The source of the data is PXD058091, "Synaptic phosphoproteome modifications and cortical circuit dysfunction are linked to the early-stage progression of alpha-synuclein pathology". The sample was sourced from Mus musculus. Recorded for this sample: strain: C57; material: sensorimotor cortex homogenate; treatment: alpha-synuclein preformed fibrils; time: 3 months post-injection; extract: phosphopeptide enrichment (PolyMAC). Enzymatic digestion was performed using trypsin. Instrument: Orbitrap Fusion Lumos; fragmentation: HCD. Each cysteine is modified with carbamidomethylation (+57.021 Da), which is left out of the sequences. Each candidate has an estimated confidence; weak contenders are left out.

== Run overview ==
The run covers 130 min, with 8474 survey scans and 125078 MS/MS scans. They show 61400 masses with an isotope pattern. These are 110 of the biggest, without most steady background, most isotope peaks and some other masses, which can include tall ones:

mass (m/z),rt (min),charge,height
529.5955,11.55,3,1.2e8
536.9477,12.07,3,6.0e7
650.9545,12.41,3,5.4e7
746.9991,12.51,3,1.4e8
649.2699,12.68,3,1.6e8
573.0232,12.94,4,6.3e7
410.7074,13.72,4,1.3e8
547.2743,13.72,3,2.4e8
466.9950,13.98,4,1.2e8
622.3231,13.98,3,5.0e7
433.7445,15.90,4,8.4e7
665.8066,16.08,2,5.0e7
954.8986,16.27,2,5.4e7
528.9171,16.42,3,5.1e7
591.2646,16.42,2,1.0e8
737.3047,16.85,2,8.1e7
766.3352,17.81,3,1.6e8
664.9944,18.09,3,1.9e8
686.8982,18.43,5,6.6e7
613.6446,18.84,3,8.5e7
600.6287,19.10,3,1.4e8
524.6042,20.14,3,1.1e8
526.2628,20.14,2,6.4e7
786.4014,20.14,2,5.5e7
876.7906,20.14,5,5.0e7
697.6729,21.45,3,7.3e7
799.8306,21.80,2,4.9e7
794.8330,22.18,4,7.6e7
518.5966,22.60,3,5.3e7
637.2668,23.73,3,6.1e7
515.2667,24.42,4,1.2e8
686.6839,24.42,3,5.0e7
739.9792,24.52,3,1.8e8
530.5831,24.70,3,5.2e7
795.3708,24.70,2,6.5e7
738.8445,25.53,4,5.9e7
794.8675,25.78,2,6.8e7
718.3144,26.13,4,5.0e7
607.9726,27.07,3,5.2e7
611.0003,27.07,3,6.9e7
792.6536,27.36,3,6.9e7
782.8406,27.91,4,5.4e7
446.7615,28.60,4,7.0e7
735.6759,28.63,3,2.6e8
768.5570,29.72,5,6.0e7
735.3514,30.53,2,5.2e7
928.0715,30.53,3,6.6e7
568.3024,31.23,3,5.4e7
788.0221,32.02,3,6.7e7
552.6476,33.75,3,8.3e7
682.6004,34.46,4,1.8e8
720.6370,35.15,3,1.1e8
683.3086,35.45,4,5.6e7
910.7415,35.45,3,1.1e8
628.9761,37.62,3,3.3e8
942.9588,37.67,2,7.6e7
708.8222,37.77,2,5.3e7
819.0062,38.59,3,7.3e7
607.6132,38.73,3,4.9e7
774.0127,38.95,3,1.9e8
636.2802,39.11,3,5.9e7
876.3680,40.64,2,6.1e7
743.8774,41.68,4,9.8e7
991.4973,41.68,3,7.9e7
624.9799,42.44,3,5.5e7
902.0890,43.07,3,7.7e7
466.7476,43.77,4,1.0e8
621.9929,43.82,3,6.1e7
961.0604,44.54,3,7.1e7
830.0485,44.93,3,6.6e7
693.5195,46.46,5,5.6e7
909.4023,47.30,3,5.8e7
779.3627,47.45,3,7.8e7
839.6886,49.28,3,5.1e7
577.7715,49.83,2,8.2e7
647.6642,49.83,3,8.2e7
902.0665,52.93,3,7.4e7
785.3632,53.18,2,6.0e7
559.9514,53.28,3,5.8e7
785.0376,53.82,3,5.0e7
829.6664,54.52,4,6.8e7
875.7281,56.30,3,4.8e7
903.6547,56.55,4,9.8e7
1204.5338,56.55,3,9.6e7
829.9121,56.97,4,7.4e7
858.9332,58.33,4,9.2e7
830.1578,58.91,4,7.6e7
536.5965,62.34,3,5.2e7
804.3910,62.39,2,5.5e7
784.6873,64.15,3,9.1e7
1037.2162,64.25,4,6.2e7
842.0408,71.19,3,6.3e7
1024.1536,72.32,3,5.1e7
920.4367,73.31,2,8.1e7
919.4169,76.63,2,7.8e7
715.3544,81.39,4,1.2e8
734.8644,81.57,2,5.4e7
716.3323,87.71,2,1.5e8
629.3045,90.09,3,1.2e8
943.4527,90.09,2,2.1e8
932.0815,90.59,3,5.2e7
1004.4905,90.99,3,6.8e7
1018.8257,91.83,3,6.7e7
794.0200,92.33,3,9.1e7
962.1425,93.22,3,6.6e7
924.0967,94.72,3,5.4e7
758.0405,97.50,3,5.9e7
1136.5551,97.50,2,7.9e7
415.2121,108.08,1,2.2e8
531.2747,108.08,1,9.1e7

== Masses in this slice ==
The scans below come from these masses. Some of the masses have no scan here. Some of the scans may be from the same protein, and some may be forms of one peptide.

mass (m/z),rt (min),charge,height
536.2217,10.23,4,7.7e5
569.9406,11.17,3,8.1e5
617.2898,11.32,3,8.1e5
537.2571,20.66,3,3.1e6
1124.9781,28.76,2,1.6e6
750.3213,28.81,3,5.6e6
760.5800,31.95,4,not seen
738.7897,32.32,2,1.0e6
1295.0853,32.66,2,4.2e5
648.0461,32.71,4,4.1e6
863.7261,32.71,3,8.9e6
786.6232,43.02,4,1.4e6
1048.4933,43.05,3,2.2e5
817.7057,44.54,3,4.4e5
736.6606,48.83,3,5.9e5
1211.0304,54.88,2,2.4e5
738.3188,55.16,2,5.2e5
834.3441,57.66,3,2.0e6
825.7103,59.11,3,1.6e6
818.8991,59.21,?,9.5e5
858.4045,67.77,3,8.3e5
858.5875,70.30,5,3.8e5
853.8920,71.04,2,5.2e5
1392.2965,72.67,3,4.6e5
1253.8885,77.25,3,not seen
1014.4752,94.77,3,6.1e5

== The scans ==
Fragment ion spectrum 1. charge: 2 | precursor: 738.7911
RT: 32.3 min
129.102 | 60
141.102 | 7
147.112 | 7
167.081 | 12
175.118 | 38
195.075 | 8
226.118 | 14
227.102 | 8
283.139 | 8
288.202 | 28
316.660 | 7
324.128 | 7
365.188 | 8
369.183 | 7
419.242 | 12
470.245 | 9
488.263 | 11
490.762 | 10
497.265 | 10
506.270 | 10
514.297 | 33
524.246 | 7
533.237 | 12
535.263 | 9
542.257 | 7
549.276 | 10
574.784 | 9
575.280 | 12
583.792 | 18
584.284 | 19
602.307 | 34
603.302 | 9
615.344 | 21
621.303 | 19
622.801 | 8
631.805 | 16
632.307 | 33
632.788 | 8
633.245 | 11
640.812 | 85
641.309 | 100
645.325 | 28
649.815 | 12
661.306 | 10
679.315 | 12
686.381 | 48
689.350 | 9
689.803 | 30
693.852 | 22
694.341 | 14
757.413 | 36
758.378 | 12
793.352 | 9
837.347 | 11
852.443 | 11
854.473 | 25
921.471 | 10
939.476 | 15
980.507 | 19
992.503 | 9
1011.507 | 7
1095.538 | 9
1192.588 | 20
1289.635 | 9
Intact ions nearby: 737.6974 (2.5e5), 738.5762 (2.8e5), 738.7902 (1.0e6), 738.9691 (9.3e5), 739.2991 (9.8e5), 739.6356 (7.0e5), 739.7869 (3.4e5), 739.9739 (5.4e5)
Peak identities: 175.118 is y1 | 419.242 is y3 | 837.347 is y6 | 488.263 is y4-H3PO4 | 602.307 is y5-H3PO4 | 852.443 is y7-H3PO4 | 939.476 is y8-H3PO4 | 470.245 is y8-H3PO4++ | 549.276 is y10-H3PO4++ | 632.788 is y11-H3PO4++ | 542.257 is b7-H3PO4 | 679.315 is b8-H3PO4 | 793.352 is b9-H3PO4 | 689.803 is p-H3PO4++
Sequence: GGS(+79.97)SASLHNS(+79.97)LMR 0.80; GGSS(+79.97)ASLHNS(+79.97)LMR 0.20
Too few site-determining ions to place the modification firmly.
Source protein: Sodium/potassium/calcium exchanger 2 (Slc24a2, Q8BUN9)

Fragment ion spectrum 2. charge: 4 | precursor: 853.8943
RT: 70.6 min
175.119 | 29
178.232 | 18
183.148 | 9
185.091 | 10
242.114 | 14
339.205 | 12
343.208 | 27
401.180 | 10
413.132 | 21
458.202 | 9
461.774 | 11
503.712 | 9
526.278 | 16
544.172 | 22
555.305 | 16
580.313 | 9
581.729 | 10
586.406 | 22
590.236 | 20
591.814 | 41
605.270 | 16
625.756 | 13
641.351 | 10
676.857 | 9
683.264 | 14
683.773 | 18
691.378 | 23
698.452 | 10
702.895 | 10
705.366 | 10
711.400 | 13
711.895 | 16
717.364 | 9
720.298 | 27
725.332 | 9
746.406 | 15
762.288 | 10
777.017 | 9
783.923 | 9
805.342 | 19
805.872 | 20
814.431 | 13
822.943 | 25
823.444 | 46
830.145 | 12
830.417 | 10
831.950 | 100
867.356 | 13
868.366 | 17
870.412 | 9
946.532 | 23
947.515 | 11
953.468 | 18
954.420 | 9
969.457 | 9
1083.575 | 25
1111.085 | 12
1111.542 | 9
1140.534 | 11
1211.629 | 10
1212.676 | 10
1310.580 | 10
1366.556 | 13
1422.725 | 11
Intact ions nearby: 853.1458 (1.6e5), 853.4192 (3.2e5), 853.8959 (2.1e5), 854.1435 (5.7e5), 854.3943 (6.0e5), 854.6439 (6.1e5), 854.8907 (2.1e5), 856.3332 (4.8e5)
Peak identities: 175.119 is y1 | 586.406 is y5 | 946.532 is y9 | 1083.575 is y10 | 711.400 is y13++ | 831.950 is y16++ | 401.180 is b3 | 458.202 is b4 | 605.270 is b5 | 720.298 is b6 | 867.356 is b7 | 702.895 is y13-NH3++ | 746.406 is y14-NH3++ | 822.943 is y16-H2O++ | 823.444 is y16-NH3++ | 590.236 is b10-H3PO4++ | 625.756 is b11-H3PO4++ | 683.264 is b12-H3PO4++ | 185.091 is SP internal | 242.114 is PGS internal | 339.205 is PIQ internal | 580.313 is PGSPIQ internal
Sequence: REDGFDFS(+79.97)NEADSSIPGSPIQHGSTDLGIKR 0.70; REDGFDFSNEADS(+79.97)SIPGSPIQHGSTDLGIKR 0.10; REDGFDFSNEADSS(+79.97)IPGSPIQHGSTDLGIKR 0.10; REDGFDFSNEADSSIPGS(+79.97)PIQHGSTDLGIKR 0.05
Too few site-determining ions to place the modification firmly.
Source protein: Isoform 2 of Hyccin 2 (Hycc2, Q8C729-2)

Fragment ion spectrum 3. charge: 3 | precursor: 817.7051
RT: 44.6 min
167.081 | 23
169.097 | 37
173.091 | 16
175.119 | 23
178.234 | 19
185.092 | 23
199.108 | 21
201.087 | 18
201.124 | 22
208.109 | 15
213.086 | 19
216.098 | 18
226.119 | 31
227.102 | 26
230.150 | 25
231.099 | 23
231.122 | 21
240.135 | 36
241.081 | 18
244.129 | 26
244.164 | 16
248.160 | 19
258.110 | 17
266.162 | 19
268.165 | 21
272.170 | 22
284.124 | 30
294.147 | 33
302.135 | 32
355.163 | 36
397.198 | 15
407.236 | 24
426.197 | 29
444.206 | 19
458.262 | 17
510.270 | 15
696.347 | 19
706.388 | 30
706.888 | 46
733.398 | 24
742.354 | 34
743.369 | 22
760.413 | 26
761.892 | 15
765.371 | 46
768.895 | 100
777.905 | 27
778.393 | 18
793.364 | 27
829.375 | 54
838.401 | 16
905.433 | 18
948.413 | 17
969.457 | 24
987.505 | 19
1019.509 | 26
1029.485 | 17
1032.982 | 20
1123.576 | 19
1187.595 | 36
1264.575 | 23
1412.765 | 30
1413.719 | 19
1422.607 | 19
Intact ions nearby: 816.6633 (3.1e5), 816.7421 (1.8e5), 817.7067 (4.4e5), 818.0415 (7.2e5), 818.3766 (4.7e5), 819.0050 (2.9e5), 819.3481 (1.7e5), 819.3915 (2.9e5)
Peak identities: 294.147 is y2 | 407.236 is y3 | 742.354 is y6 | 829.375 is y7 | 1029.485 is y9 | 244.129 is b3 | 444.206 is b5 | 743.369 is b8 | 1422.607 is b14 | 230.150 is y2-CH4SO | 458.262 is y4-CH4SO | 226.119 is b3-H2O | 355.163 is b4-H2O | 426.197 is b5-H2O | 284.124 is PEG internal | 302.135 is ATE internal
Sequence: AATEALGEKS(+79.97)PEGTTVSGYDIM(+15.99)K 0.75; AATEALGEKSPEGT(+79.97)TVSGYDIM(+15.99)K 0.15
Too few site-determining ions to place the modification firmly.
Source protein: Myosin phosphatase Rho-interacting protein (Mprip, P97434)

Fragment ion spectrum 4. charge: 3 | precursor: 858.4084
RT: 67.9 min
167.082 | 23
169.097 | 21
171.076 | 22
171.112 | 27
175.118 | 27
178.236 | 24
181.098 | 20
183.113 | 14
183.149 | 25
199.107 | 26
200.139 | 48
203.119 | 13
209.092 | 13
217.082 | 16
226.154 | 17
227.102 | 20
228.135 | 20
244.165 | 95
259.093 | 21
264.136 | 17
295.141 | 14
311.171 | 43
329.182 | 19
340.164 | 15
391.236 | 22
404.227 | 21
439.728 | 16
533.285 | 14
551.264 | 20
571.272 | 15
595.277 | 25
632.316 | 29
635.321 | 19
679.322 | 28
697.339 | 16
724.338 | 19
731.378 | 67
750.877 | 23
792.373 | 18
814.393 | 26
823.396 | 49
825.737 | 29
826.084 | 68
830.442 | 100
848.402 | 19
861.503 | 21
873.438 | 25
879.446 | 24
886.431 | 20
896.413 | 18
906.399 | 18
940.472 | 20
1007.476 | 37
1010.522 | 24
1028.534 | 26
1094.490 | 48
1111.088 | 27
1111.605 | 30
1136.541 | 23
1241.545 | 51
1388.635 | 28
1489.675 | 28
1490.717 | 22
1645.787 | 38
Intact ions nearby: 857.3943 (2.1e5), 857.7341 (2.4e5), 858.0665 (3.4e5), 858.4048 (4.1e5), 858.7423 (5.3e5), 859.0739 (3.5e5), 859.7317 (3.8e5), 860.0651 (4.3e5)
Peak identities: 244.165 is y2 | 391.236 is y3 | 551.264 is y4 | 679.322 is y5 | 340.164 is y5++ | 439.728 is y7++ | 1136.541 is y9 | 731.378 is b7 | 830.442 is b8 | 1028.534 is b10 | 226.154 is y2-H2O | 724.338 is y12-H3PO4++ | 1645.787 is y14-H3PO4 | 823.396 is y14-H3PO4++ | 169.097 is b2-NH3 | 1010.522 is b10-H2O | 825.737 is p-H3PO4+++ | 311.171 is EAK-H2O internal | 329.182 is EAK internal
Sequence: KGESVMVVPTLS(+79.97)EEEAKQCFPK 0.85; other 0.15
Source protein: Peroxiredoxin-6 (Prdx6, O08709)

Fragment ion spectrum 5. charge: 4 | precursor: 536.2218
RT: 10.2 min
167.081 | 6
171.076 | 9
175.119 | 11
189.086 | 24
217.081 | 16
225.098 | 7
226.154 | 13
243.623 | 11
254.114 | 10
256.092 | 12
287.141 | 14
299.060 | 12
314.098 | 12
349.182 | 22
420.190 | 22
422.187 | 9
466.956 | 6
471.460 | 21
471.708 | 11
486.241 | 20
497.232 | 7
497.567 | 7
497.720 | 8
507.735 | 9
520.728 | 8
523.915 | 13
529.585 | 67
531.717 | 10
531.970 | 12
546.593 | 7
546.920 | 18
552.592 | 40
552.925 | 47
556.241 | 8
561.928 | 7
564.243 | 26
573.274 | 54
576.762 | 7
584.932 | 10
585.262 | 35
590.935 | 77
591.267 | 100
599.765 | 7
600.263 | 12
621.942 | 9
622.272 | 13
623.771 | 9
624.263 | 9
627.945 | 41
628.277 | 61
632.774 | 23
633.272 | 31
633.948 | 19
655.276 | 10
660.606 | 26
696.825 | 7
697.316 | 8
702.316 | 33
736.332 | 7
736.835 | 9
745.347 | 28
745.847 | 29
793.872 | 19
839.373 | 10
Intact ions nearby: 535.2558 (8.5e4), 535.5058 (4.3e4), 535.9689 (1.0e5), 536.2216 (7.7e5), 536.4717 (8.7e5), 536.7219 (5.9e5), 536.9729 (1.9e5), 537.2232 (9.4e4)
Peak identities: 175.119 is y1 | 349.182 is y3 | 486.241 is y4 | 243.623 is y4++ | 573.274 is y5 | 287.141 is y5++ | 702.316 is y6 | 839.373 is y7 | 420.190 is y7++ | 520.728 is y9++ | 564.243 is y10++ | 632.774 is y11++ | 422.187 is y11+++ | 696.825 is y12++ | 745.347 is y13++ | 497.232 is y13+++ | 793.872 is y14++ | 529.585 is y14+++ | 556.241 is y5-NH3 | 623.771 is y11-H2O++ | 624.263 is y11-NH3++ | 736.835 is y13-NH3++ | 256.092 is b3-H2O | 531.717 is p-H2O++++ | 497.567 is y13+++ iso1 | 531.970 is p-H2O++++ iso1 | 633.272 is y11++ iso1 | 745.847 is y13++ iso1
Sequence: GSEDS(+79.97)PPKHSSNHESHSSR 0.65; GS(+79.97)EDSPPKHSSNHESHSSR 0.35
Too few site-determining ions to place the modification firmly.
Source protein: Phosphatidylserine synthase 1 (Ptdss1, Q99LH2)

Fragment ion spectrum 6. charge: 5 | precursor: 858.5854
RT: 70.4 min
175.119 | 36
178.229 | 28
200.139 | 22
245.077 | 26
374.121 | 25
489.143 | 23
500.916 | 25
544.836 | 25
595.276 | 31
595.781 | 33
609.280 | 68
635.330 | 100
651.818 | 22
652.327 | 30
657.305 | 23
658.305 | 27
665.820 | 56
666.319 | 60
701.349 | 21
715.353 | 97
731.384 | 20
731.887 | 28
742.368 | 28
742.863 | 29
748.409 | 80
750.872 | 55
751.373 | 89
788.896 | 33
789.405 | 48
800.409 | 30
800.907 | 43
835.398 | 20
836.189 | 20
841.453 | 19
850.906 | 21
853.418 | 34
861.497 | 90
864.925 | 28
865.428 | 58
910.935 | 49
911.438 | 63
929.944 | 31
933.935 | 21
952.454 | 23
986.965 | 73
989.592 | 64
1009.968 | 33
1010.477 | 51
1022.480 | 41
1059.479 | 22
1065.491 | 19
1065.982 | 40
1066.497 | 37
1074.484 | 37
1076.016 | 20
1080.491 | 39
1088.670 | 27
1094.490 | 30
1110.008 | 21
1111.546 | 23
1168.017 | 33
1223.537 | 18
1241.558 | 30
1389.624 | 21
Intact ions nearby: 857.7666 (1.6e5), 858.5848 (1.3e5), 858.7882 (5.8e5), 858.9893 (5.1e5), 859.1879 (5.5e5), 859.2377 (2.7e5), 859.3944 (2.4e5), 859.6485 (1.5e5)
Peak identities: 175.119 is y1 | 635.330 is y6 | 748.409 is y7 | 861.497 is y8 | 989.592 is y9 | 1088.670 is y10 | 544.836 is y10++ | 731.384 is y13++ | 788.896 is y14++ | 853.418 is y15++ | 910.935 is y16++ | 1080.491 is b11 | 609.280 is b12++ | 665.820 is b13++ | 715.353 is b14++ | 750.872 is b15++ | 500.916 is b15+++ | 800.409 is b16++ | 864.925 is b17++ | 986.965 is b19++ | 658.305 is b19+++ | 1022.480 is b20++ | 1009.968 is y18-H3PO4++ | 1074.484 is y19-H3PO4++ | 1110.008 is y20-H3PO4++ | 657.305 is b13-NH3++ | 742.368 is b15-NH3++ | 245.077 is ED internal | 374.121 is EED internal | 489.143 is EDED internal | 666.319 is b13++ iso1 | 731.887 is y13++ iso1 | 751.373 is b15++ iso1 | 800.907 is b16++ iso1 | 865.428 is b17++ iso1 | 911.438 is y16++ iso1 | 1010.477 is y18-H3PO4++ iso1
Sequence: CGSGPVHISGQHLVAVEEDAES(+79.97)EDEDEEDVKLLGMSGKR 0.99
Source protein: Nucleophosmin (Npm1, Q61937)

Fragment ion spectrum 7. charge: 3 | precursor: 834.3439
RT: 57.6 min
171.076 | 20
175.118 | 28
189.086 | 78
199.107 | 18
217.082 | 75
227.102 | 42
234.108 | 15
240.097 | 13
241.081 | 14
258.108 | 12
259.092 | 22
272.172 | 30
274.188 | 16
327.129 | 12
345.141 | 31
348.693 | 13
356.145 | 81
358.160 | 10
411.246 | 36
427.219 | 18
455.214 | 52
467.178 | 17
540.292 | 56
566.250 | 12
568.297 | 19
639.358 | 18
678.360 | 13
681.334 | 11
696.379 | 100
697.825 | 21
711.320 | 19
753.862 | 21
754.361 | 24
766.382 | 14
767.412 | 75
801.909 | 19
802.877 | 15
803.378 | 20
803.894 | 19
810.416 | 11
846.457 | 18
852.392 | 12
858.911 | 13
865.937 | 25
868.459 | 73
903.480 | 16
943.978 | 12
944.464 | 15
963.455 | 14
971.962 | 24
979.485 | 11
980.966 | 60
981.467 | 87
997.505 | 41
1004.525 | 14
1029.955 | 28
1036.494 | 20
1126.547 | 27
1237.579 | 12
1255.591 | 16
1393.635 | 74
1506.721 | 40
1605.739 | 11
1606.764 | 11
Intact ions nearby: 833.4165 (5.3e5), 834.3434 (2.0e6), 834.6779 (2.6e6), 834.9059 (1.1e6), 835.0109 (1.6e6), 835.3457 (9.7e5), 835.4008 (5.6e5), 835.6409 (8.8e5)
Peak identities: 175.118 is y1 | 274.188 is y2 | 411.246 is y3 | 540.292 is y4 | 639.358 is y5 | 696.379 is y6 | 348.693 is y6++ | 767.412 is y7 | 868.459 is y8 | 997.505 is y9 | 1126.547 is y10 | 1255.591 is y11 | 217.082 is b2 | 345.141 is b3 | 1237.579 is y11-H2O | 852.392 is y15-H3PO4++ | 1029.955 is y18-H3PO4++ | 327.129 is b3-H2O | 189.086 is a2 | 199.107 is PE-CO internal | 227.102 is PE internal | 240.097 is EQ-H2O internal | 241.081 is EE-H2O internal | 258.108 is EQ internal | 259.092 is EE internal | 356.145 is PEE internal | 358.160 is EEV internal | 455.214 is PEEV internal | 568.297 is PEEVL internal
Sequence: SEQPEEVLS(+79.97)S(+79.97)EEETAGVEHVR 0.99
Source protein: Receptor-type tyrosine-protein phosphatase N2 (Ptprn2, P80560)

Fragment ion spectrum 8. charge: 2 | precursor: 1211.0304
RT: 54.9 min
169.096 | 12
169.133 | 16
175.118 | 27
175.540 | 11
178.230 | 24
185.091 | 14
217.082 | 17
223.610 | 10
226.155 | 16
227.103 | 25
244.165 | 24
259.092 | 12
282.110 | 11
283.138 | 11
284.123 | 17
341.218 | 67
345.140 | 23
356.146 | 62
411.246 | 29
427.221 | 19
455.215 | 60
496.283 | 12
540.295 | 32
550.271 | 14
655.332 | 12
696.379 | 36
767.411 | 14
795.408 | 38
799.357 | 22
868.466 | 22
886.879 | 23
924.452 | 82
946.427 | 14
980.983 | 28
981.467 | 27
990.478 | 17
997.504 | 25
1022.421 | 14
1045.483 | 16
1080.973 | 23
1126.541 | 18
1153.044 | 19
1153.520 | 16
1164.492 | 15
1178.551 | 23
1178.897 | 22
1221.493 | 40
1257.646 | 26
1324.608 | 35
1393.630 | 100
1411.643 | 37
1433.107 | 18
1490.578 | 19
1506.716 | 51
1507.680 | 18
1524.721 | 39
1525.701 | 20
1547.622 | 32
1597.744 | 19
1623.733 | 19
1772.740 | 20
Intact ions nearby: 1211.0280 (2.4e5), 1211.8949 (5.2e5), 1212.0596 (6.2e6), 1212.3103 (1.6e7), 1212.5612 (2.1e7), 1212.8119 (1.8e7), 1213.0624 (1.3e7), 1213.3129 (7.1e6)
Relative to scan 7, the neutral mass is about 79.96 Da lighter. Recurring here: that scan's y1, y3, y4, y6, y7, y8, y9 and y10.
Peak identities: 175.118 is y1 | 411.246 is y3 | 540.295 is y4 | 696.379 is y6 | 767.411 is y7 | 868.466 is y8 | 997.504 is y9 | 1126.541 is y10 | 217.082 is b2 | 345.140 is b3 | 799.357 is b7 | 1324.608 is y12-H3PO4 | 1411.643 is y13-H3PO4 | 1524.721 is y14-H3PO4 | 981.467 is b9-H2O | 356.146 is PEE internal | 455.215 is PEEV internal | 655.332 is PEEVLS internal
Sequence: SEQPEEVLSS(+79.97)EEETAGVEHVR 0.90; SEQPEEVLS(+79.97)SEEETAGVEHVR 0.05
Too few site-determining ions to place the modification firmly.
Source protein: Receptor-type tyrosine-protein phosphatase N2 (Ptprn2, P80560)

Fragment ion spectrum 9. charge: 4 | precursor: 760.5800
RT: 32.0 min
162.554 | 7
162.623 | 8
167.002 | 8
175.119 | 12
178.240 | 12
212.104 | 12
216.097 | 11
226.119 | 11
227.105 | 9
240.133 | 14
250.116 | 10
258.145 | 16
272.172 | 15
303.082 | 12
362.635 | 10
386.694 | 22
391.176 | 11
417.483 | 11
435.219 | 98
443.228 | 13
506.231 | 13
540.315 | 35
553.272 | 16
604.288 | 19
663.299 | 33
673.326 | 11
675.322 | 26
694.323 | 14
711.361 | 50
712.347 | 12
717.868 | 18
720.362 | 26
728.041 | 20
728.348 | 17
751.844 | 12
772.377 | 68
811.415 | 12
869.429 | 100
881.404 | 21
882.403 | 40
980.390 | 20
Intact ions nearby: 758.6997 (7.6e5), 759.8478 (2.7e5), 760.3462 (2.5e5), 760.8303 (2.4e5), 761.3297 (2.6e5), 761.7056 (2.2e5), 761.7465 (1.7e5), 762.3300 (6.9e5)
Peak identities: 175.119 is y1 | 272.172 is y2 | 604.288 is y5 | 675.322 is y6 | 772.377 is y7 | 386.694 is y7++ | 869.429 is y8 | 435.219 is y8++ | 443.228 is b4 | 694.323 is b7-H2O | 882.403 is b9-H2O | 216.097 is SQ internal | 226.119 is QP internal | 240.133 is PAA internal
Sequence: AKDQPDGTSLS(+79.97)PAQS(+79.97)PSQSQPPAACTPR 0.25; AKDQPDGTS(+79.97)LS(+79.97)PAQSPSQSQPPAACTPR 0.10; AKDQPDGT(+79.97)SLS(+79.97)PAQSPSQSQPPAACTPR 0.10; AKDQPDGTS(+79.97)LSPAQS(+79.97)PSQSQPPAACTPR 0.10; other 0.45
Too few site-determining ions to place the modification firmly.
Source protein: Myosin phosphatase Rho-interacting protein (Mprip, P97434), if the peptide is right

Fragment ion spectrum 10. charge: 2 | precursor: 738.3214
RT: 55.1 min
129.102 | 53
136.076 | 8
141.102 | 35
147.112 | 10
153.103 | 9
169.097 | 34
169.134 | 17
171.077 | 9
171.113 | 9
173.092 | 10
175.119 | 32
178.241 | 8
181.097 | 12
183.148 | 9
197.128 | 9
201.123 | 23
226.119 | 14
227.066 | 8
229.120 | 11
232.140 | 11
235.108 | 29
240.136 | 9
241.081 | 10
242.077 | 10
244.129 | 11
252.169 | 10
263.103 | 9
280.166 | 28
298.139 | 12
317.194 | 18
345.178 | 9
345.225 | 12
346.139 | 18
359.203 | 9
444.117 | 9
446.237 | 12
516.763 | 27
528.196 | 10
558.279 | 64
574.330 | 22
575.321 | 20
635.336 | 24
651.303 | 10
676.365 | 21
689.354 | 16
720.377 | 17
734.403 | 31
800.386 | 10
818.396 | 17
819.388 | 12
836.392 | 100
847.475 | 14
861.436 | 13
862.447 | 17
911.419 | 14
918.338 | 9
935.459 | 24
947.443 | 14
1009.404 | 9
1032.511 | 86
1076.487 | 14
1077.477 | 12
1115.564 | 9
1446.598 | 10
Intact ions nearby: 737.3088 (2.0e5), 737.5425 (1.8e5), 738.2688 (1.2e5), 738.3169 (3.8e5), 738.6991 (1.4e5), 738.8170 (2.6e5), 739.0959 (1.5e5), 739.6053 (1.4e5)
Peak identities: 175.119 is y1 | 232.140 is y2 | 345.225 is y3 | 575.321 is y5 | 676.365 is y6 | 836.392 is y7 | 935.459 is y8 | 1032.511 is y9 | 516.763 is y9++ | 263.103 is b2 | 444.117 is b3 | 1115.564 is y10-H3PO4 | 346.139 is b3-H3PO4 | 235.108 is a2 | 169.134 is PV-CO internal | 171.113 is LG internal | 197.128 is PV internal
Sequence: DFT(+79.97)PVCTTELGR 0.90
Source protein: Peroxiredoxin-6 (Prdx6, O08709)

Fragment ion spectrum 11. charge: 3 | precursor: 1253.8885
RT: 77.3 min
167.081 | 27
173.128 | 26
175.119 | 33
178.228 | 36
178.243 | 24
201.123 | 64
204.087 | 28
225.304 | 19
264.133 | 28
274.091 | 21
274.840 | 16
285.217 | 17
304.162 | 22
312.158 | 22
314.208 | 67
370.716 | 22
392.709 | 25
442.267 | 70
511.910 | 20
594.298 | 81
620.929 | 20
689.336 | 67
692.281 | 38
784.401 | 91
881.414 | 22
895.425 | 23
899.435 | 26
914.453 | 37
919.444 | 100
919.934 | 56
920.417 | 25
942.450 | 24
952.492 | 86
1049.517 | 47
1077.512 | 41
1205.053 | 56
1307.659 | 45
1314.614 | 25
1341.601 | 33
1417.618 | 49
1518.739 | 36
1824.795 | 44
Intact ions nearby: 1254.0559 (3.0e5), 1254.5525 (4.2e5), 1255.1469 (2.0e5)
Peak identities: 175.119 is y1 | 304.162 is y2 | 784.401 is y6 | 392.709 is y6++ | 919.444 is y16++ | 689.336 is b6 | 914.453 is b8 | 1077.512 is b9 | 881.414 is y7-NH3 | 1824.795 is b15-H3PO4 | 1049.517 is a9
Sequence: RPYTGNPQYTYNNWS(+79.97)PPVQSNETSNGYFLER 0.35; RPYTGNPQYT(+79.97)YNNWSPPVQSNETSNGYFLER 0.25; RPYTGNPQYTY(+79.97)NNWSPPVQSNETSNGYFLER 0.20; other 0.20
Too few site-determining ions to place the modification firmly.
Source protein: Ubiquitin carboxyl-terminal hydrolase 9X (Usp9x, P70398), if the peptide is right

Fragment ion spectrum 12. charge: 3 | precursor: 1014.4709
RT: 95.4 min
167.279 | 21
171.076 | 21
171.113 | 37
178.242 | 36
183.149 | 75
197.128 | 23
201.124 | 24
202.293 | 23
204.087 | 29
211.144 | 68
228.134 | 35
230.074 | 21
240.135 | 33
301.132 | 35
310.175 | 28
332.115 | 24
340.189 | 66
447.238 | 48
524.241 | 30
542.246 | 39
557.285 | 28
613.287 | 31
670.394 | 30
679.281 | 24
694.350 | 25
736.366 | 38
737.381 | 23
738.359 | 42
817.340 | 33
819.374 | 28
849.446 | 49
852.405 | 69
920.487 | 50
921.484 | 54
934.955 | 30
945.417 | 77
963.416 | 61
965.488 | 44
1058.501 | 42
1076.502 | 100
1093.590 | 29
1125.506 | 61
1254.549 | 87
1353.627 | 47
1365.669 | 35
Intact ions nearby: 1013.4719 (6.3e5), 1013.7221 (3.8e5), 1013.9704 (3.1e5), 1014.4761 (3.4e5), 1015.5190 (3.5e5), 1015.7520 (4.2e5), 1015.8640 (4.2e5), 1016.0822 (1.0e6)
Peak identities: 310.175 is y2 | 447.238 is y3 | 738.359 is y5 | 852.405 is y6 | 965.488 is y7 | 1125.506 is y8 | 1254.549 is y9 | 1353.627 is y10 | 211.144 is b2 | 963.416 is b9 | 1076.502 is b10 | 557.285 is y4-H2O | 737.381 is b8-H3PO4 | 817.340 is b8-H2O | 945.417 is b9-H2O | 1058.501 is b10-H2O | 183.149 is a2 | 171.113 is AV internal | 228.134 is LN internal | 301.132 is HY internal | 340.189 is PLE internal | 542.246 is PLESD internal | 613.287 is PLESDA internal
Sequence: LPS(+79.97)PTATSQLPLESDAVECLNYQHYK 0.45; LPSPTAT(+79.97)SQLPLESDAVECLNYQHYK 0.15; LPSPT(+79.97)ATSQLPLESDAVECLNYQHYK 0.15; LPSPTATS(+79.97)QLPLESDAVECLNYQHYK 0.10; other 0.15
Too few site-determining ions to place the modification firmly.
Source protein: Heterogeneous nuclear ribonucleoprotein K (Hnrnpk, P61979)

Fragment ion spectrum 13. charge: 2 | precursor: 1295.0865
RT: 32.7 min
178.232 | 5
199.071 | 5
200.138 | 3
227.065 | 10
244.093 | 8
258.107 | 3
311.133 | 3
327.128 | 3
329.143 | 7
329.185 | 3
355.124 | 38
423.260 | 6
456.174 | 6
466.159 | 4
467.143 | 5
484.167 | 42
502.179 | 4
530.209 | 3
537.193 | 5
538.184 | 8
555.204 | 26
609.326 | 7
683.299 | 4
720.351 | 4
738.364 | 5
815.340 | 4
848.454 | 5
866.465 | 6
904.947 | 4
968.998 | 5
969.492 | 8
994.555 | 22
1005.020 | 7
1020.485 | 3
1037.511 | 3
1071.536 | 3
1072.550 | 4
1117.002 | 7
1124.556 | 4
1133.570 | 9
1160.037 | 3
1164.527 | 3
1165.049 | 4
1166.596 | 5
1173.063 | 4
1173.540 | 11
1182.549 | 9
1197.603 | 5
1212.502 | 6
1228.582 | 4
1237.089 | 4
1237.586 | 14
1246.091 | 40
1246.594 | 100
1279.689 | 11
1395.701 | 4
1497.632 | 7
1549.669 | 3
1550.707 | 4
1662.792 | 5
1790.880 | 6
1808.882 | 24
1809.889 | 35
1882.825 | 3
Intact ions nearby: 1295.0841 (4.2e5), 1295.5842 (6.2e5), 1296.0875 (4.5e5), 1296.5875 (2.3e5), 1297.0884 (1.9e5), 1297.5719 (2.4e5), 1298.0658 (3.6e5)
Peak identities: 423.260 is y3 | 609.326 is y5 | 738.364 is y6 | 866.465 is y7 | 994.555 is y8 | 1166.596 is y10 | 1279.689 is y11 | 1808.882 is y16 | 904.947 is y16++ | 968.998 is y17++ | 720.351 is y6-H2O | 848.454 is y7-H2O | 1790.880 is y16-H2O | 1124.556 is y20-NH3++ | 227.065 is b2-H3PO4 | 355.124 is b3-H3PO4 | 484.167 is b4-H3PO4 | 555.204 is b5-H3PO4 | 683.299 is b6-H3PO4 | 1212.502 is b11-H3PO4 | 1497.632 is b14-H3PO4 | 1246.091 is p-H3PO4++ | 200.138 is AK internal | 244.093 is DQ internal | 258.107 is QE internal | 311.133 is QEA-H2O internal | 329.143 is QEA internal | 530.209 is PSTED internal | 969.492 is y17++ iso1 | 1246.594 is p-H3PO4++ iso1 | 1809.889 is y16 iso1
Sequence: (+42.01)-S(+79.97)DQEAKPSTEDLGDKKEGEYIK 0.99
Source protein: Small ubiquitin-related modifier 1 (Sumo1, P63166)

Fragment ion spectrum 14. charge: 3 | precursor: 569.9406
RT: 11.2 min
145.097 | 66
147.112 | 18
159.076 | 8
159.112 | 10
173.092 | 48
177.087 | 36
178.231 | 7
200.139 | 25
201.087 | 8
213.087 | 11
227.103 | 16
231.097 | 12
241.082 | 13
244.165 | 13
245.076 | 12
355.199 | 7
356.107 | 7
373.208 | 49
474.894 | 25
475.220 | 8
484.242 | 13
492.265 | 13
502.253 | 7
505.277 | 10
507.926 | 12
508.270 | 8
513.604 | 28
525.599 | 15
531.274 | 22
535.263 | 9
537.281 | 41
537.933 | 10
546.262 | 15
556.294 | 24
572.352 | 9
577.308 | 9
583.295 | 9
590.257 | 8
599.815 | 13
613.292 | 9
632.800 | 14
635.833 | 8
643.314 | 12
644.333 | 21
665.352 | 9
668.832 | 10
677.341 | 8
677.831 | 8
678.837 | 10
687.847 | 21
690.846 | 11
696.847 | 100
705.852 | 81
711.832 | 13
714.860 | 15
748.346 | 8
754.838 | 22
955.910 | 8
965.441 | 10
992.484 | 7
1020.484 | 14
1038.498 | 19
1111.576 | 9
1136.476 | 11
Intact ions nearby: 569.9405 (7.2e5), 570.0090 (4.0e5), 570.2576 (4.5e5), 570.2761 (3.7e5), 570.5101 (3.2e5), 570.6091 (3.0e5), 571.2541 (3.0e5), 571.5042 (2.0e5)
Peak identities: 147.112 is y1 | 373.208 is y3 | 502.253 is y4 | 505.277 is y8++ | 754.838 is y13++ | 546.262 is y14+++ | 200.139 is b2 | 535.263 is b10++ | 355.199 is y3-H2O | 484.242 is y4-H2O | 583.295 is y10-H3PO4++ | 677.341 is y12-H3PO4++ | 705.852 is y13-H3PO4++ | 537.281 is p-H3PO4+++
Sequence: AKGSTSS(+79.97)TRLHEPEK 0.40; AKGSTS(+79.97)STRLHEPEK 0.30; AKGS(+79.97)TSSTRLHEPEK 0.15; AKGST(+79.97)SSTRLHEPEK 0.05
Too few site-determining ions to place the modification firmly.
Source protein: Tyrosine-protein phosphatase non-receptor type substrate 1 (Sirpa, P97797)

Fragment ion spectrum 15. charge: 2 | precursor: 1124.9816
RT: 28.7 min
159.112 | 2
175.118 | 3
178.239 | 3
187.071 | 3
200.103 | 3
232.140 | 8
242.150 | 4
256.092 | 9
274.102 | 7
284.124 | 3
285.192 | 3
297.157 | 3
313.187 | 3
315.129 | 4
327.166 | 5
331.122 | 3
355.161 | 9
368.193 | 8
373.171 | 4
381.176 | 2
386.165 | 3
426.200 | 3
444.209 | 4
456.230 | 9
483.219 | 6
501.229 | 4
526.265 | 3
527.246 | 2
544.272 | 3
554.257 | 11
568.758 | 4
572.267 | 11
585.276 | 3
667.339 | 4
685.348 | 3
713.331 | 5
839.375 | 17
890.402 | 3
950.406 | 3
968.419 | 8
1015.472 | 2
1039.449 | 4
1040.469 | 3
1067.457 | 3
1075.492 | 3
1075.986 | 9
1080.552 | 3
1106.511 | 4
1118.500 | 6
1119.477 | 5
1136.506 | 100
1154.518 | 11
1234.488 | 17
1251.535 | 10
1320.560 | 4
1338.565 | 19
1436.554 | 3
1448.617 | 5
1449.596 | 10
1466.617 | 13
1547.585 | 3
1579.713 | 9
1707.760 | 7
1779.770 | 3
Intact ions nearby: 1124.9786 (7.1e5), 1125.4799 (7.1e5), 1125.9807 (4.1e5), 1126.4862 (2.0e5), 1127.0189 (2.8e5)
Peak identities: 175.118 is y1 | 232.140 is y2 | 456.230 is y4 | 585.276 is y5 | 713.331 is y6 | 1234.488 is y11 | 1436.554 is y13 | 187.071 is b2 | 274.102 is b3 | 373.171 is b4 | 444.209 is b5 | 501.229 is b6 | 572.267 is b7 | 685.348 is b8 | 1015.472 is b11 | 839.375 is y8-H3PO4 | 968.419 is y9-H3PO4 | 1039.449 is y10-H3PO4 | 1136.506 is y11-H3PO4 | 568.758 is y11-H3PO4++ | 1251.535 is y12-H3PO4 | 1338.565 is y13-H3PO4 | 1466.617 is y14-H3PO4 | 1547.585 is y14-NH3 | 1579.713 is y15-H3PO4 | 1707.760 is y17-H3PO4 | 1040.469 is y21-H3PO4++ | 256.092 is b3-H2O | 355.161 is b4-H2O | 426.200 is b5-H2O | 483.219 is b6-H2O | 554.257 is b7-H2O | 667.339 is b8-H2O | 544.272 is a7 | 1075.986 is p-H3PO4++ | 200.103 is AGA internal | 242.150 is IQ internal | 284.124 is DPA internal | 313.187 is AIQ internal | 331.122 is QSD internal
Sequence: ADSVAGAIQSDPAEGS(+79.97)QESHGR 0.99
Source protein: Receptor-type tyrosine-protein phosphatase N2 (Ptprn2, P80560)

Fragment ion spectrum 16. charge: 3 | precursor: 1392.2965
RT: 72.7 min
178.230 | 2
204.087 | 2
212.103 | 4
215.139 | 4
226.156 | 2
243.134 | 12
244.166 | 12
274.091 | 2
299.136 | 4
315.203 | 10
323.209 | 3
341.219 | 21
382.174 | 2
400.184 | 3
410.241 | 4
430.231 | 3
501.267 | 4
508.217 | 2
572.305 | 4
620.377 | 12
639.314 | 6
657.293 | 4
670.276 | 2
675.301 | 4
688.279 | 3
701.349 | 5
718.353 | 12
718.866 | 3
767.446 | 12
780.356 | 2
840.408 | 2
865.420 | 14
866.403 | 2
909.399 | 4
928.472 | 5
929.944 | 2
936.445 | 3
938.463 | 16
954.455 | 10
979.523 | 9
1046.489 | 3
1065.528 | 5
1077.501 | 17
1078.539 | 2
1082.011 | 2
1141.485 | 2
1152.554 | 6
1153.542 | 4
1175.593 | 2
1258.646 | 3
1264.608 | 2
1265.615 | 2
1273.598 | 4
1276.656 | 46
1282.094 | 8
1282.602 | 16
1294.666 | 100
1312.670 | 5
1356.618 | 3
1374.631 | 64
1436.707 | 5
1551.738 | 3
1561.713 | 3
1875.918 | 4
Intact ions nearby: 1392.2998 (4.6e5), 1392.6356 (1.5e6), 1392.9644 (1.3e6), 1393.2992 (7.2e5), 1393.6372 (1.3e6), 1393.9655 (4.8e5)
Peak identities: 244.166 is y2 | 315.203 is y3 | 430.231 is y4 | 501.267 is y5 | 572.305 is y6 | 701.349 is y7 | 928.472 is y9 | 1065.528 is y10 | 1152.554 is y11 | 1436.707 is y14 | 718.866 is y14++ | 1551.738 is y15 | 840.408 is y16++ | 1875.918 is y18 | 938.463 is y18++ | 1046.489 is y20++ | 1082.011 is y21++ | 243.134 is b2 | 226.156 is y2-H2O | 929.944 is y18-NH3++ | 1282.602 is b12-H2O | 215.139 is a2 | 299.136 is PNS internal | 400.184 is PNST internal
Sequence: IELPNSTSTEVEMTPSS(+79.97)EASEPVQN(+0.98)GNLSHNIEAADAPK 0.90
Source protein: Sodium/potassium/calcium exchanger 2 (Slc24a2, Q8BUN9)

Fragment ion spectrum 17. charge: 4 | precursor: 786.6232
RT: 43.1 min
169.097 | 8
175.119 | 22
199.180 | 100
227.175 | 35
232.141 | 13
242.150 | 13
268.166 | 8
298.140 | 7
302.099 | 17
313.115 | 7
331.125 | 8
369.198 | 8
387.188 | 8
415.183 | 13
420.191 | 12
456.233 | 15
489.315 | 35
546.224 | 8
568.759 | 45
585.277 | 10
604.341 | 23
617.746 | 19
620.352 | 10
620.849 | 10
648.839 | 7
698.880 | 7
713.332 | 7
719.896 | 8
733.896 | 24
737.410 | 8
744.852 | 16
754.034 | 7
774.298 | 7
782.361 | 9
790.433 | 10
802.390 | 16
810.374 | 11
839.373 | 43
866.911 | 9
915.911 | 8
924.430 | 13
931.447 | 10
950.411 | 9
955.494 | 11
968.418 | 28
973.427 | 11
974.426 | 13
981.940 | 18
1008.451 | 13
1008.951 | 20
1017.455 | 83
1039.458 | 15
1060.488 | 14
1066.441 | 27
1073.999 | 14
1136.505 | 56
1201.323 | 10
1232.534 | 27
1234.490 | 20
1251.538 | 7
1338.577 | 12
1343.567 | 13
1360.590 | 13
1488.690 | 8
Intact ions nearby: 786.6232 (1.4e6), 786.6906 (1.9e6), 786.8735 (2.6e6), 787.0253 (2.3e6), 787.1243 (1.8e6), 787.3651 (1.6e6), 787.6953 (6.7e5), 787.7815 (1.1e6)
Against scan 15, this peptide measures about 894.52 Da heavier. Shared peaks include that scan's y1, y2, y4, y5, y6 and y11.
Peak identities: 175.119 is y1 | 232.141 is y2 | 369.198 is y3 | 456.233 is y4 | 585.277 is y5 | 713.332 is y6 | 1234.490 is y11 | 617.746 is y11++ | 268.166 is b3 | 733.896 is b15++ | 790.433 is b16++ | 955.494 is b19++ | 839.373 is y8-H3PO4 | 420.191 is y8-H3PO4++ | 968.418 is y9-H3PO4 | 1039.458 is y10-H3PO4 | 1136.505 is y11-H3PO4 | 568.759 is y11-H3PO4++ | 1251.538 is y12-H3PO4 | 1338.577 is y13-H3PO4 | 774.298 is y14-NH3++ | 782.361 is p-NH3++++ | 242.150 is GAI internal | 298.140 is PAE internal | 313.115 is QSD-H2O internal | 331.125 is QSD internal | 387.188 is KEE internal
Sequence: LGPLKEEKADSVAGAIQSDPAEGS(+79.97)QESHGR 0.99
Source protein: Receptor-type tyrosine-protein phosphatase N2 (Ptprn2, P80560)

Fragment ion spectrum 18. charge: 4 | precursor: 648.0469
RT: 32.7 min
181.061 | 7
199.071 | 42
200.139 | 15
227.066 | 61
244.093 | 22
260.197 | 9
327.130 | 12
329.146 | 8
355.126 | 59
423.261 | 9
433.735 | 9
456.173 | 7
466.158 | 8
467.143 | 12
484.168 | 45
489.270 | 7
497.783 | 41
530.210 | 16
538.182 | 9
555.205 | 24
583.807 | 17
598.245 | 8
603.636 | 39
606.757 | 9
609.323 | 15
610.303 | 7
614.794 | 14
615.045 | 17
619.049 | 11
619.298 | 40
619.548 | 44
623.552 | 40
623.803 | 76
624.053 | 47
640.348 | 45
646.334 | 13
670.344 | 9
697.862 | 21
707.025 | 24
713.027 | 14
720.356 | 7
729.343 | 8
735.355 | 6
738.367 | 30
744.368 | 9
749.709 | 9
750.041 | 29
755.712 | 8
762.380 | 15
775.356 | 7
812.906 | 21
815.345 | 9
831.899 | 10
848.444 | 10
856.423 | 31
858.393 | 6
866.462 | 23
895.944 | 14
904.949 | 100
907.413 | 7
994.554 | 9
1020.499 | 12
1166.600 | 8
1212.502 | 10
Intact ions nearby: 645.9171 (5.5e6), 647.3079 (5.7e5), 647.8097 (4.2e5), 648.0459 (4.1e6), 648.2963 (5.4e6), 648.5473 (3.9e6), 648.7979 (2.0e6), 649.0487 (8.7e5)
Same neutral mass as scan 13, in a different charge state and at about the same time. Shared peaks include that scan's y3, y5, y6, y7, y8, y10 and y16++.
Peak identities: 260.197 is y2 | 423.261 is y3 | 609.323 is y5 | 738.367 is y6 | 866.462 is y7 | 433.735 is y7++ | 994.554 is y8 | 497.783 is y8++ | 1166.600 is y10 | 583.807 is y10++ | 640.348 is y11++ | 697.862 is y12++ | 762.380 is y13++ | 812.906 is y14++ | 856.423 is y15++ | 904.949 is y16++ | 603.636 is y16+++ | 646.334 is y17+++ | 713.027 is y19+++ | 755.712 is y20+++ | 720.356 is y6-H2O | 848.444 is y7-H2O | 489.270 is y8-NH3++ | 895.944 is y16-H2O++ | 227.066 is b2-H3PO4 | 355.126 is b3-H3PO4 | 484.168 is b4-H3PO4 | 555.205 is b5-H3PO4 | 1212.502 is b11-H3PO4 | 606.757 is b11-H3PO4++ | 623.552 is p-H3PO4++++ | 200.139 is AK internal | 244.093 is DQ internal | 329.146 is QEA internal | 530.210 is PSTED internal | 623.803 is p-H3PO4++++ iso1 | 624.053 is p-H3PO4++++ iso2
Sequence: (+42.01)-S(+79.97)DQEAKPSTEDLGDKKEGEYIK 0.99
Source protein: Small ubiquitin-related modifier 1 (Sumo1, P63166)

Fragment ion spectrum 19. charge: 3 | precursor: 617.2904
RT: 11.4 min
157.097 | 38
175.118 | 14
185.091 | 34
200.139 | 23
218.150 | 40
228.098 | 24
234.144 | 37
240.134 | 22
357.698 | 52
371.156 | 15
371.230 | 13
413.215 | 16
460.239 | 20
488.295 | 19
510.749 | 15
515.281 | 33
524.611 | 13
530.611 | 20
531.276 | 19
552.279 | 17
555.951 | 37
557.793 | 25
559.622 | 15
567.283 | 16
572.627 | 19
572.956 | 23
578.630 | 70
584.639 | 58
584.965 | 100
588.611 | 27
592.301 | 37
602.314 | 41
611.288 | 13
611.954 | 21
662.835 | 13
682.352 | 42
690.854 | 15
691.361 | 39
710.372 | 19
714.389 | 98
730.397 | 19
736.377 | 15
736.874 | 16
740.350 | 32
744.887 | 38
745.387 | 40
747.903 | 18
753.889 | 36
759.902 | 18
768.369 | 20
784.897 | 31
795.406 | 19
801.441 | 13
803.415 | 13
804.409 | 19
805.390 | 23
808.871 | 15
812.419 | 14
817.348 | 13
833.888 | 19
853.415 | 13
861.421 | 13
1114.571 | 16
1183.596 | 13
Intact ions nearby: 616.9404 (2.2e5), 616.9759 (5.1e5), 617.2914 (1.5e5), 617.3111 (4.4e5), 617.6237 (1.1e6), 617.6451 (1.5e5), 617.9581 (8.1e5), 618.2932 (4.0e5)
Peak identities: 175.118 is y1 | 488.295 is y4 | 714.389 is y6 | 357.698 is y6++ | 413.215 is y7-H2O++ | 710.372 is y12-H3PO4++ | 753.889 is y13-H3PO4++ | 804.409 is y14-H3PO4++ | 228.098 is b3-H2O | 611.288 is p-H2O+++
Sequence: GSTSS(+79.97)TRLHEPEKNAR 0.50; GSTSST(+79.97)RLHEPEKNAR 0.30; GSTS(+79.97)STRLHEPEKNAR 0.10
Too few site-determining ions to place the modification firmly.
Source protein: Tyrosine-protein phosphatase non-receptor type substrate 1 (Sirpa, P97797)

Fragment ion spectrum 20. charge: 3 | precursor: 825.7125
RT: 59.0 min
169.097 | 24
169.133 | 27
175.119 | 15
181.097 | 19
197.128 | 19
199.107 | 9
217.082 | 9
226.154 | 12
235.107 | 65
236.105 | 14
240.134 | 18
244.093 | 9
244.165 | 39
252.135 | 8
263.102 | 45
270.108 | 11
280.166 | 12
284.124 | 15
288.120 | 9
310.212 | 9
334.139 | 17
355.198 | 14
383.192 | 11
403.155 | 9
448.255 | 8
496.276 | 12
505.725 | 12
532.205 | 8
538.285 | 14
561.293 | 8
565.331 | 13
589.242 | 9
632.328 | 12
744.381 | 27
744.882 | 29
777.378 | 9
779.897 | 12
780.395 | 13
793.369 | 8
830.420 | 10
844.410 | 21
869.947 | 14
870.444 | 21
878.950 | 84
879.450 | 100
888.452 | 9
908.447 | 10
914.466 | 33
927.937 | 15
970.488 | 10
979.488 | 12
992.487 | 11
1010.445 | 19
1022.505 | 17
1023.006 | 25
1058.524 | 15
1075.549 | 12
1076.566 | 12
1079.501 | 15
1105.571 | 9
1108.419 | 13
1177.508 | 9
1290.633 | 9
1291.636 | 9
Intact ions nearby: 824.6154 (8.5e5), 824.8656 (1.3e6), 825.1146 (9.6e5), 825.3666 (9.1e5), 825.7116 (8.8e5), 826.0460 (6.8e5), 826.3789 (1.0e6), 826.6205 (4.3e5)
Peak identities: 175.119 is y1 | 565.331 is y4 | 793.369 is y13++ | 927.937 is y16++ | 263.102 is b2 | 334.139 is b3 | 1075.549 is y9-H3PO4 | 538.285 is y9-H3PO4++ | 744.381 is y13-H3PO4++ | 779.897 is y14-H3PO4++ | 830.420 is y15-H3PO4++ | 878.950 is y16-H3PO4++ | 914.466 is y17-H3PO4++ | 1022.505 is y19-H3PO4++ | 532.205 is b5-H2O | 235.107 is a2 | 270.108 is ASE-H2O internal | 288.120 is ASE internal | 744.882 is y13-H3PO4++ iso1 | 780.395 is y14-H3PO4++ iso1 | 879.450 is y16-H3PO4++ iso1 | 1023.006 is y19-H3PO4++ iso1
Sequence: DFASEAPTAPLSDACPLS(+79.97)PHRR 0.90
Source protein: Myosin phosphatase Rho-interacting protein (Mprip, P97434)

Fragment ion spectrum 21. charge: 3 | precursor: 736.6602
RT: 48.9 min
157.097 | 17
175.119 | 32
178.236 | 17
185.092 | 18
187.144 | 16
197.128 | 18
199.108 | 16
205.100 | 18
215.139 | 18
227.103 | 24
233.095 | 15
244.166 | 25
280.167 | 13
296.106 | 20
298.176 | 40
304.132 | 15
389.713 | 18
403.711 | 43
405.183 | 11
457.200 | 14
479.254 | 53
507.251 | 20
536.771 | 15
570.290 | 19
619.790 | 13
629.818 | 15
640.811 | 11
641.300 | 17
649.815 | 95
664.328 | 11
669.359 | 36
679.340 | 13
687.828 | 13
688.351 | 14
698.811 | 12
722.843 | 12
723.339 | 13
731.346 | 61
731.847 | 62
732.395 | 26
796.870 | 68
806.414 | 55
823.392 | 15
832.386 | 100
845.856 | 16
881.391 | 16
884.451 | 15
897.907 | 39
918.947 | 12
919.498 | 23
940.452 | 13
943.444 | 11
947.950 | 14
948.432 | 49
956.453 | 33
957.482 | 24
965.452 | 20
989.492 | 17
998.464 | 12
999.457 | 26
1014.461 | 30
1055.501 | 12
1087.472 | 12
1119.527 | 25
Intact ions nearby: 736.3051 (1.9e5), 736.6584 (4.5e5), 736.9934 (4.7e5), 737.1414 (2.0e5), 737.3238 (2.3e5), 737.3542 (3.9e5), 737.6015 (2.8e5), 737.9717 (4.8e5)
Peak identities: 175.119 is y1 | 698.811 is y11++ | 845.856 is y13++ | 215.139 is b2 | 479.254 is y8-H3PO4++ | 536.771 is y9-H3PO4++ | 649.815 is y11-H3PO4++ | 731.346 is y12-H3PO4++ | 796.870 is y13-H3PO4++ | 832.386 is y14-H3PO4++ | 897.907 is y15-H3PO4++ | 948.432 is y16-H3PO4++ | 197.128 is b2-H2O | 298.176 is b3-H2O | 187.144 is a2 | 199.108 is PE-CO internal | 205.100 is TM-CO internal | 227.103 is PE internal | 233.095 is TM internal | 304.132 is TMA internal | 405.183 is TTMA internal | 731.847 is y12-H3PO4++ iso1
Sequence: LTTMAMYPEDHYRGS(+79.97)LSR 0.50; LTTMAMYPEDHYRGSLS(+79.97)R 0.45
Too few site-determining ions to place the modification firmly.
Source protein: Isoform 2 of Mitochondrial Rho GTPase 1 (Rhot1, Q8BG51-2) (or a close relative)

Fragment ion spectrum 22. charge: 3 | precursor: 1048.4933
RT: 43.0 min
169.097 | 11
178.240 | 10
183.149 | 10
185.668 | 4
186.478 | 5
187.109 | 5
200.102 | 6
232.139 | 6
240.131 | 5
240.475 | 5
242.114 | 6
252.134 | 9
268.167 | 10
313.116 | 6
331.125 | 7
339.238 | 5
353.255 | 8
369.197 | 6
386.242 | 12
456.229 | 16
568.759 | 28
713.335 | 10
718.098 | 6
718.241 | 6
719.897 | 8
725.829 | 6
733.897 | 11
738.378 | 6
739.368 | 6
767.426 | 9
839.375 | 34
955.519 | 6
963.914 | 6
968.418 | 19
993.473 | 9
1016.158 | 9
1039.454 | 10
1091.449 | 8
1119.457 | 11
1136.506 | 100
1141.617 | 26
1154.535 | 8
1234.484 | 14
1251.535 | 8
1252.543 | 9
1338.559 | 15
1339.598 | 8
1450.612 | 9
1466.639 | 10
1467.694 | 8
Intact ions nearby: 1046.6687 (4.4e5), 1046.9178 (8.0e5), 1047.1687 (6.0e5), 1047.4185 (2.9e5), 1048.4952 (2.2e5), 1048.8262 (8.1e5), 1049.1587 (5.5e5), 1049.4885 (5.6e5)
The same neutral mass as scan 17, in a different charge state and at about the same time. Recurring here: scan 17's b3, b15++, y2, y3, y4, y6 and y11.
Peak identities: 232.139 is y2 | 369.197 is y3 | 456.229 is y4 | 713.335 is y6 | 1234.484 is y11 | 268.167 is b3 | 767.426 is b7 | 733.897 is b15++ | 839.375 is y8-H3PO4 | 968.418 is y9-H3PO4 | 1039.454 is y10-H3PO4 | 1136.506 is y11-H3PO4 | 568.759 is y11-H3PO4++ | 1251.535 is y12-H3PO4 | 1338.559 is y13-H3PO4 | 1466.639 is y14-H3PO4 | 169.097 is PA internal | 187.109 is SV internal | 200.102 is AGA internal | 313.116 is QSD-H2O internal | 331.125 is QSD internal | 339.238 is PLK internal | 1252.543 is y12-H3PO4 iso1
Sequence: LGPLKEEKADSVAGAIQSDPAEGS(+79.97)QESHGR 0.90
Source protein: Receptor-type tyrosine-protein phosphatase N2 (Ptprn2, P80560)

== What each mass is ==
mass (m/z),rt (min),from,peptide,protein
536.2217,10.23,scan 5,GSEDS(+79.97)PPKHSSNHESHSSR (site uncertain),Ptdss1
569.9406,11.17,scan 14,AKGSTSS(+79.97)TRLHEPEK (site uncertain),Sirpa
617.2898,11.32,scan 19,GSTSS(+79.97)TRLHEPEKNAR (site uncertain),Sirpa
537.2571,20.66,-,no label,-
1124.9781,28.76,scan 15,ADSVAGAIQSDPAEGS(+79.97)QESHGR,Ptprn2
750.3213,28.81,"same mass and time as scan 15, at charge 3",ADSVAGAIQSDPAEGS(+79.97)QESHGR,Ptprn2
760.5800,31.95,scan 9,AKDQPDGTSLS(+79.97)PAQS(+79.97)PSQSQPPAACTPR (only a guess),"Mprip, if the peptide is right"
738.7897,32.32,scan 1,GGS(+79.97)SASLHNS(+79.97)LMR (site uncertain),Slc24a2
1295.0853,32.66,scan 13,(+42.01)-S(+79.97)DQEAKPSTEDLGDKKEGEYIK,Sumo1
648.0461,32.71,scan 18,(+42.01)-S(+79.97)DQEAKPSTEDLGDKKEGEYIK,Sumo1
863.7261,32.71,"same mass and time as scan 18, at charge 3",(+42.01)-S(+79.97)DQEAKPSTEDLGDKKEGEYIK,Sumo1
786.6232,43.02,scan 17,LGPLKEEKADSVAGAIQSDPAEGS(+79.97)QESHGR,Ptprn2
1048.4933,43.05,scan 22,LGPLKEEKADSVAGAIQSDPAEGS(+79.97)QESHGR,Ptprn2
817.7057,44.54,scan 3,AATEALGEKS(+79.97)PEGTTVSGYDIM(+15.99)K (site uncertain),Mprip
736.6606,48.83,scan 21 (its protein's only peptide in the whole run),LTTMAMYPEDHYRGS(+79.97)LSR (site uncertain),Rhot1 (or a close relative) (rests on one peptide)
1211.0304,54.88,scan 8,SEQPEEVLSS(+79.97)EEETAGVEHVR (site uncertain),Ptprn2
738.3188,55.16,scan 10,DFT(+79.97)PVCTTELGR,Prdx6
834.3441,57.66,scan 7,SEQPEEVLS(+79.97)S(+79.97)EEETAGVEHVR,Ptprn2
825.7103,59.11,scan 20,DFASEAPTAPLSDACPLS(+79.97)PHRR,Mprip
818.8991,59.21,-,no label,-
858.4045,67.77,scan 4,KGESVMVVPTLS(+79.97)EEEAKQCFPK,Prdx6
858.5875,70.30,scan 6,CGSGPVHISGQHLVAVEEDAES(+79.97)EDEDEEDVKLLGMSGKR,Npm1
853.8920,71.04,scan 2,REDGFDFS(+79.97)NEADSSIPGSPIQHGSTDLGIKR (site uncertain),Hycc2
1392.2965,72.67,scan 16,IELPNSTSTEVEMTPSS(+79.97)EASEPVQN(+0.98)GNLSHNIEAADAPK,Slc24a2
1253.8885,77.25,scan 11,RPYTGNPQYTYNNWS(+79.97)PPVQSNETSNGYFLER (only a guess),"Usp9x, if the peptide is right"
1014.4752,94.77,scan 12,LPS(+79.97)PTATSQLPLESDAVECLNYQHYK (site uncertain),Hnrnpk

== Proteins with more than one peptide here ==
- Scans 1 and 16: 2 peptides of Sodium/potassium/calcium exchanger 2 (Slc24a2, Q8BUN9). These scans cover residues 332-344 and 413-451 of its 666 residues.
- Scans 3 and 20: 2 peptides of Myosin phosphatase Rho-interacting protein (Mprip, P97434). These scans cover residues 347-368 and 967-989 of its 1024 residues. Scan 9 may belong here too.
- Scans 4 and 10: 2 peptides of Peroxiredoxin-6 (Prdx6, O08709). These scans cover residues 42-53 and 183-204 of its 224 residues.
- Scans 7, 8, 15, 17 and 22: 3 peptides of Receptor-type tyrosine-protein phosphatase N2 (Ptprn2, P80560). These scans cover residues 316-345 and 414-434 of its 1001 residues.
- Scans 14 and 19: 2 peptides of Tyrosine-protein phosphatase non-receptor type substrate 1 (Sirpa, P97797). These scans cover residues 403-420 of its 513 residues.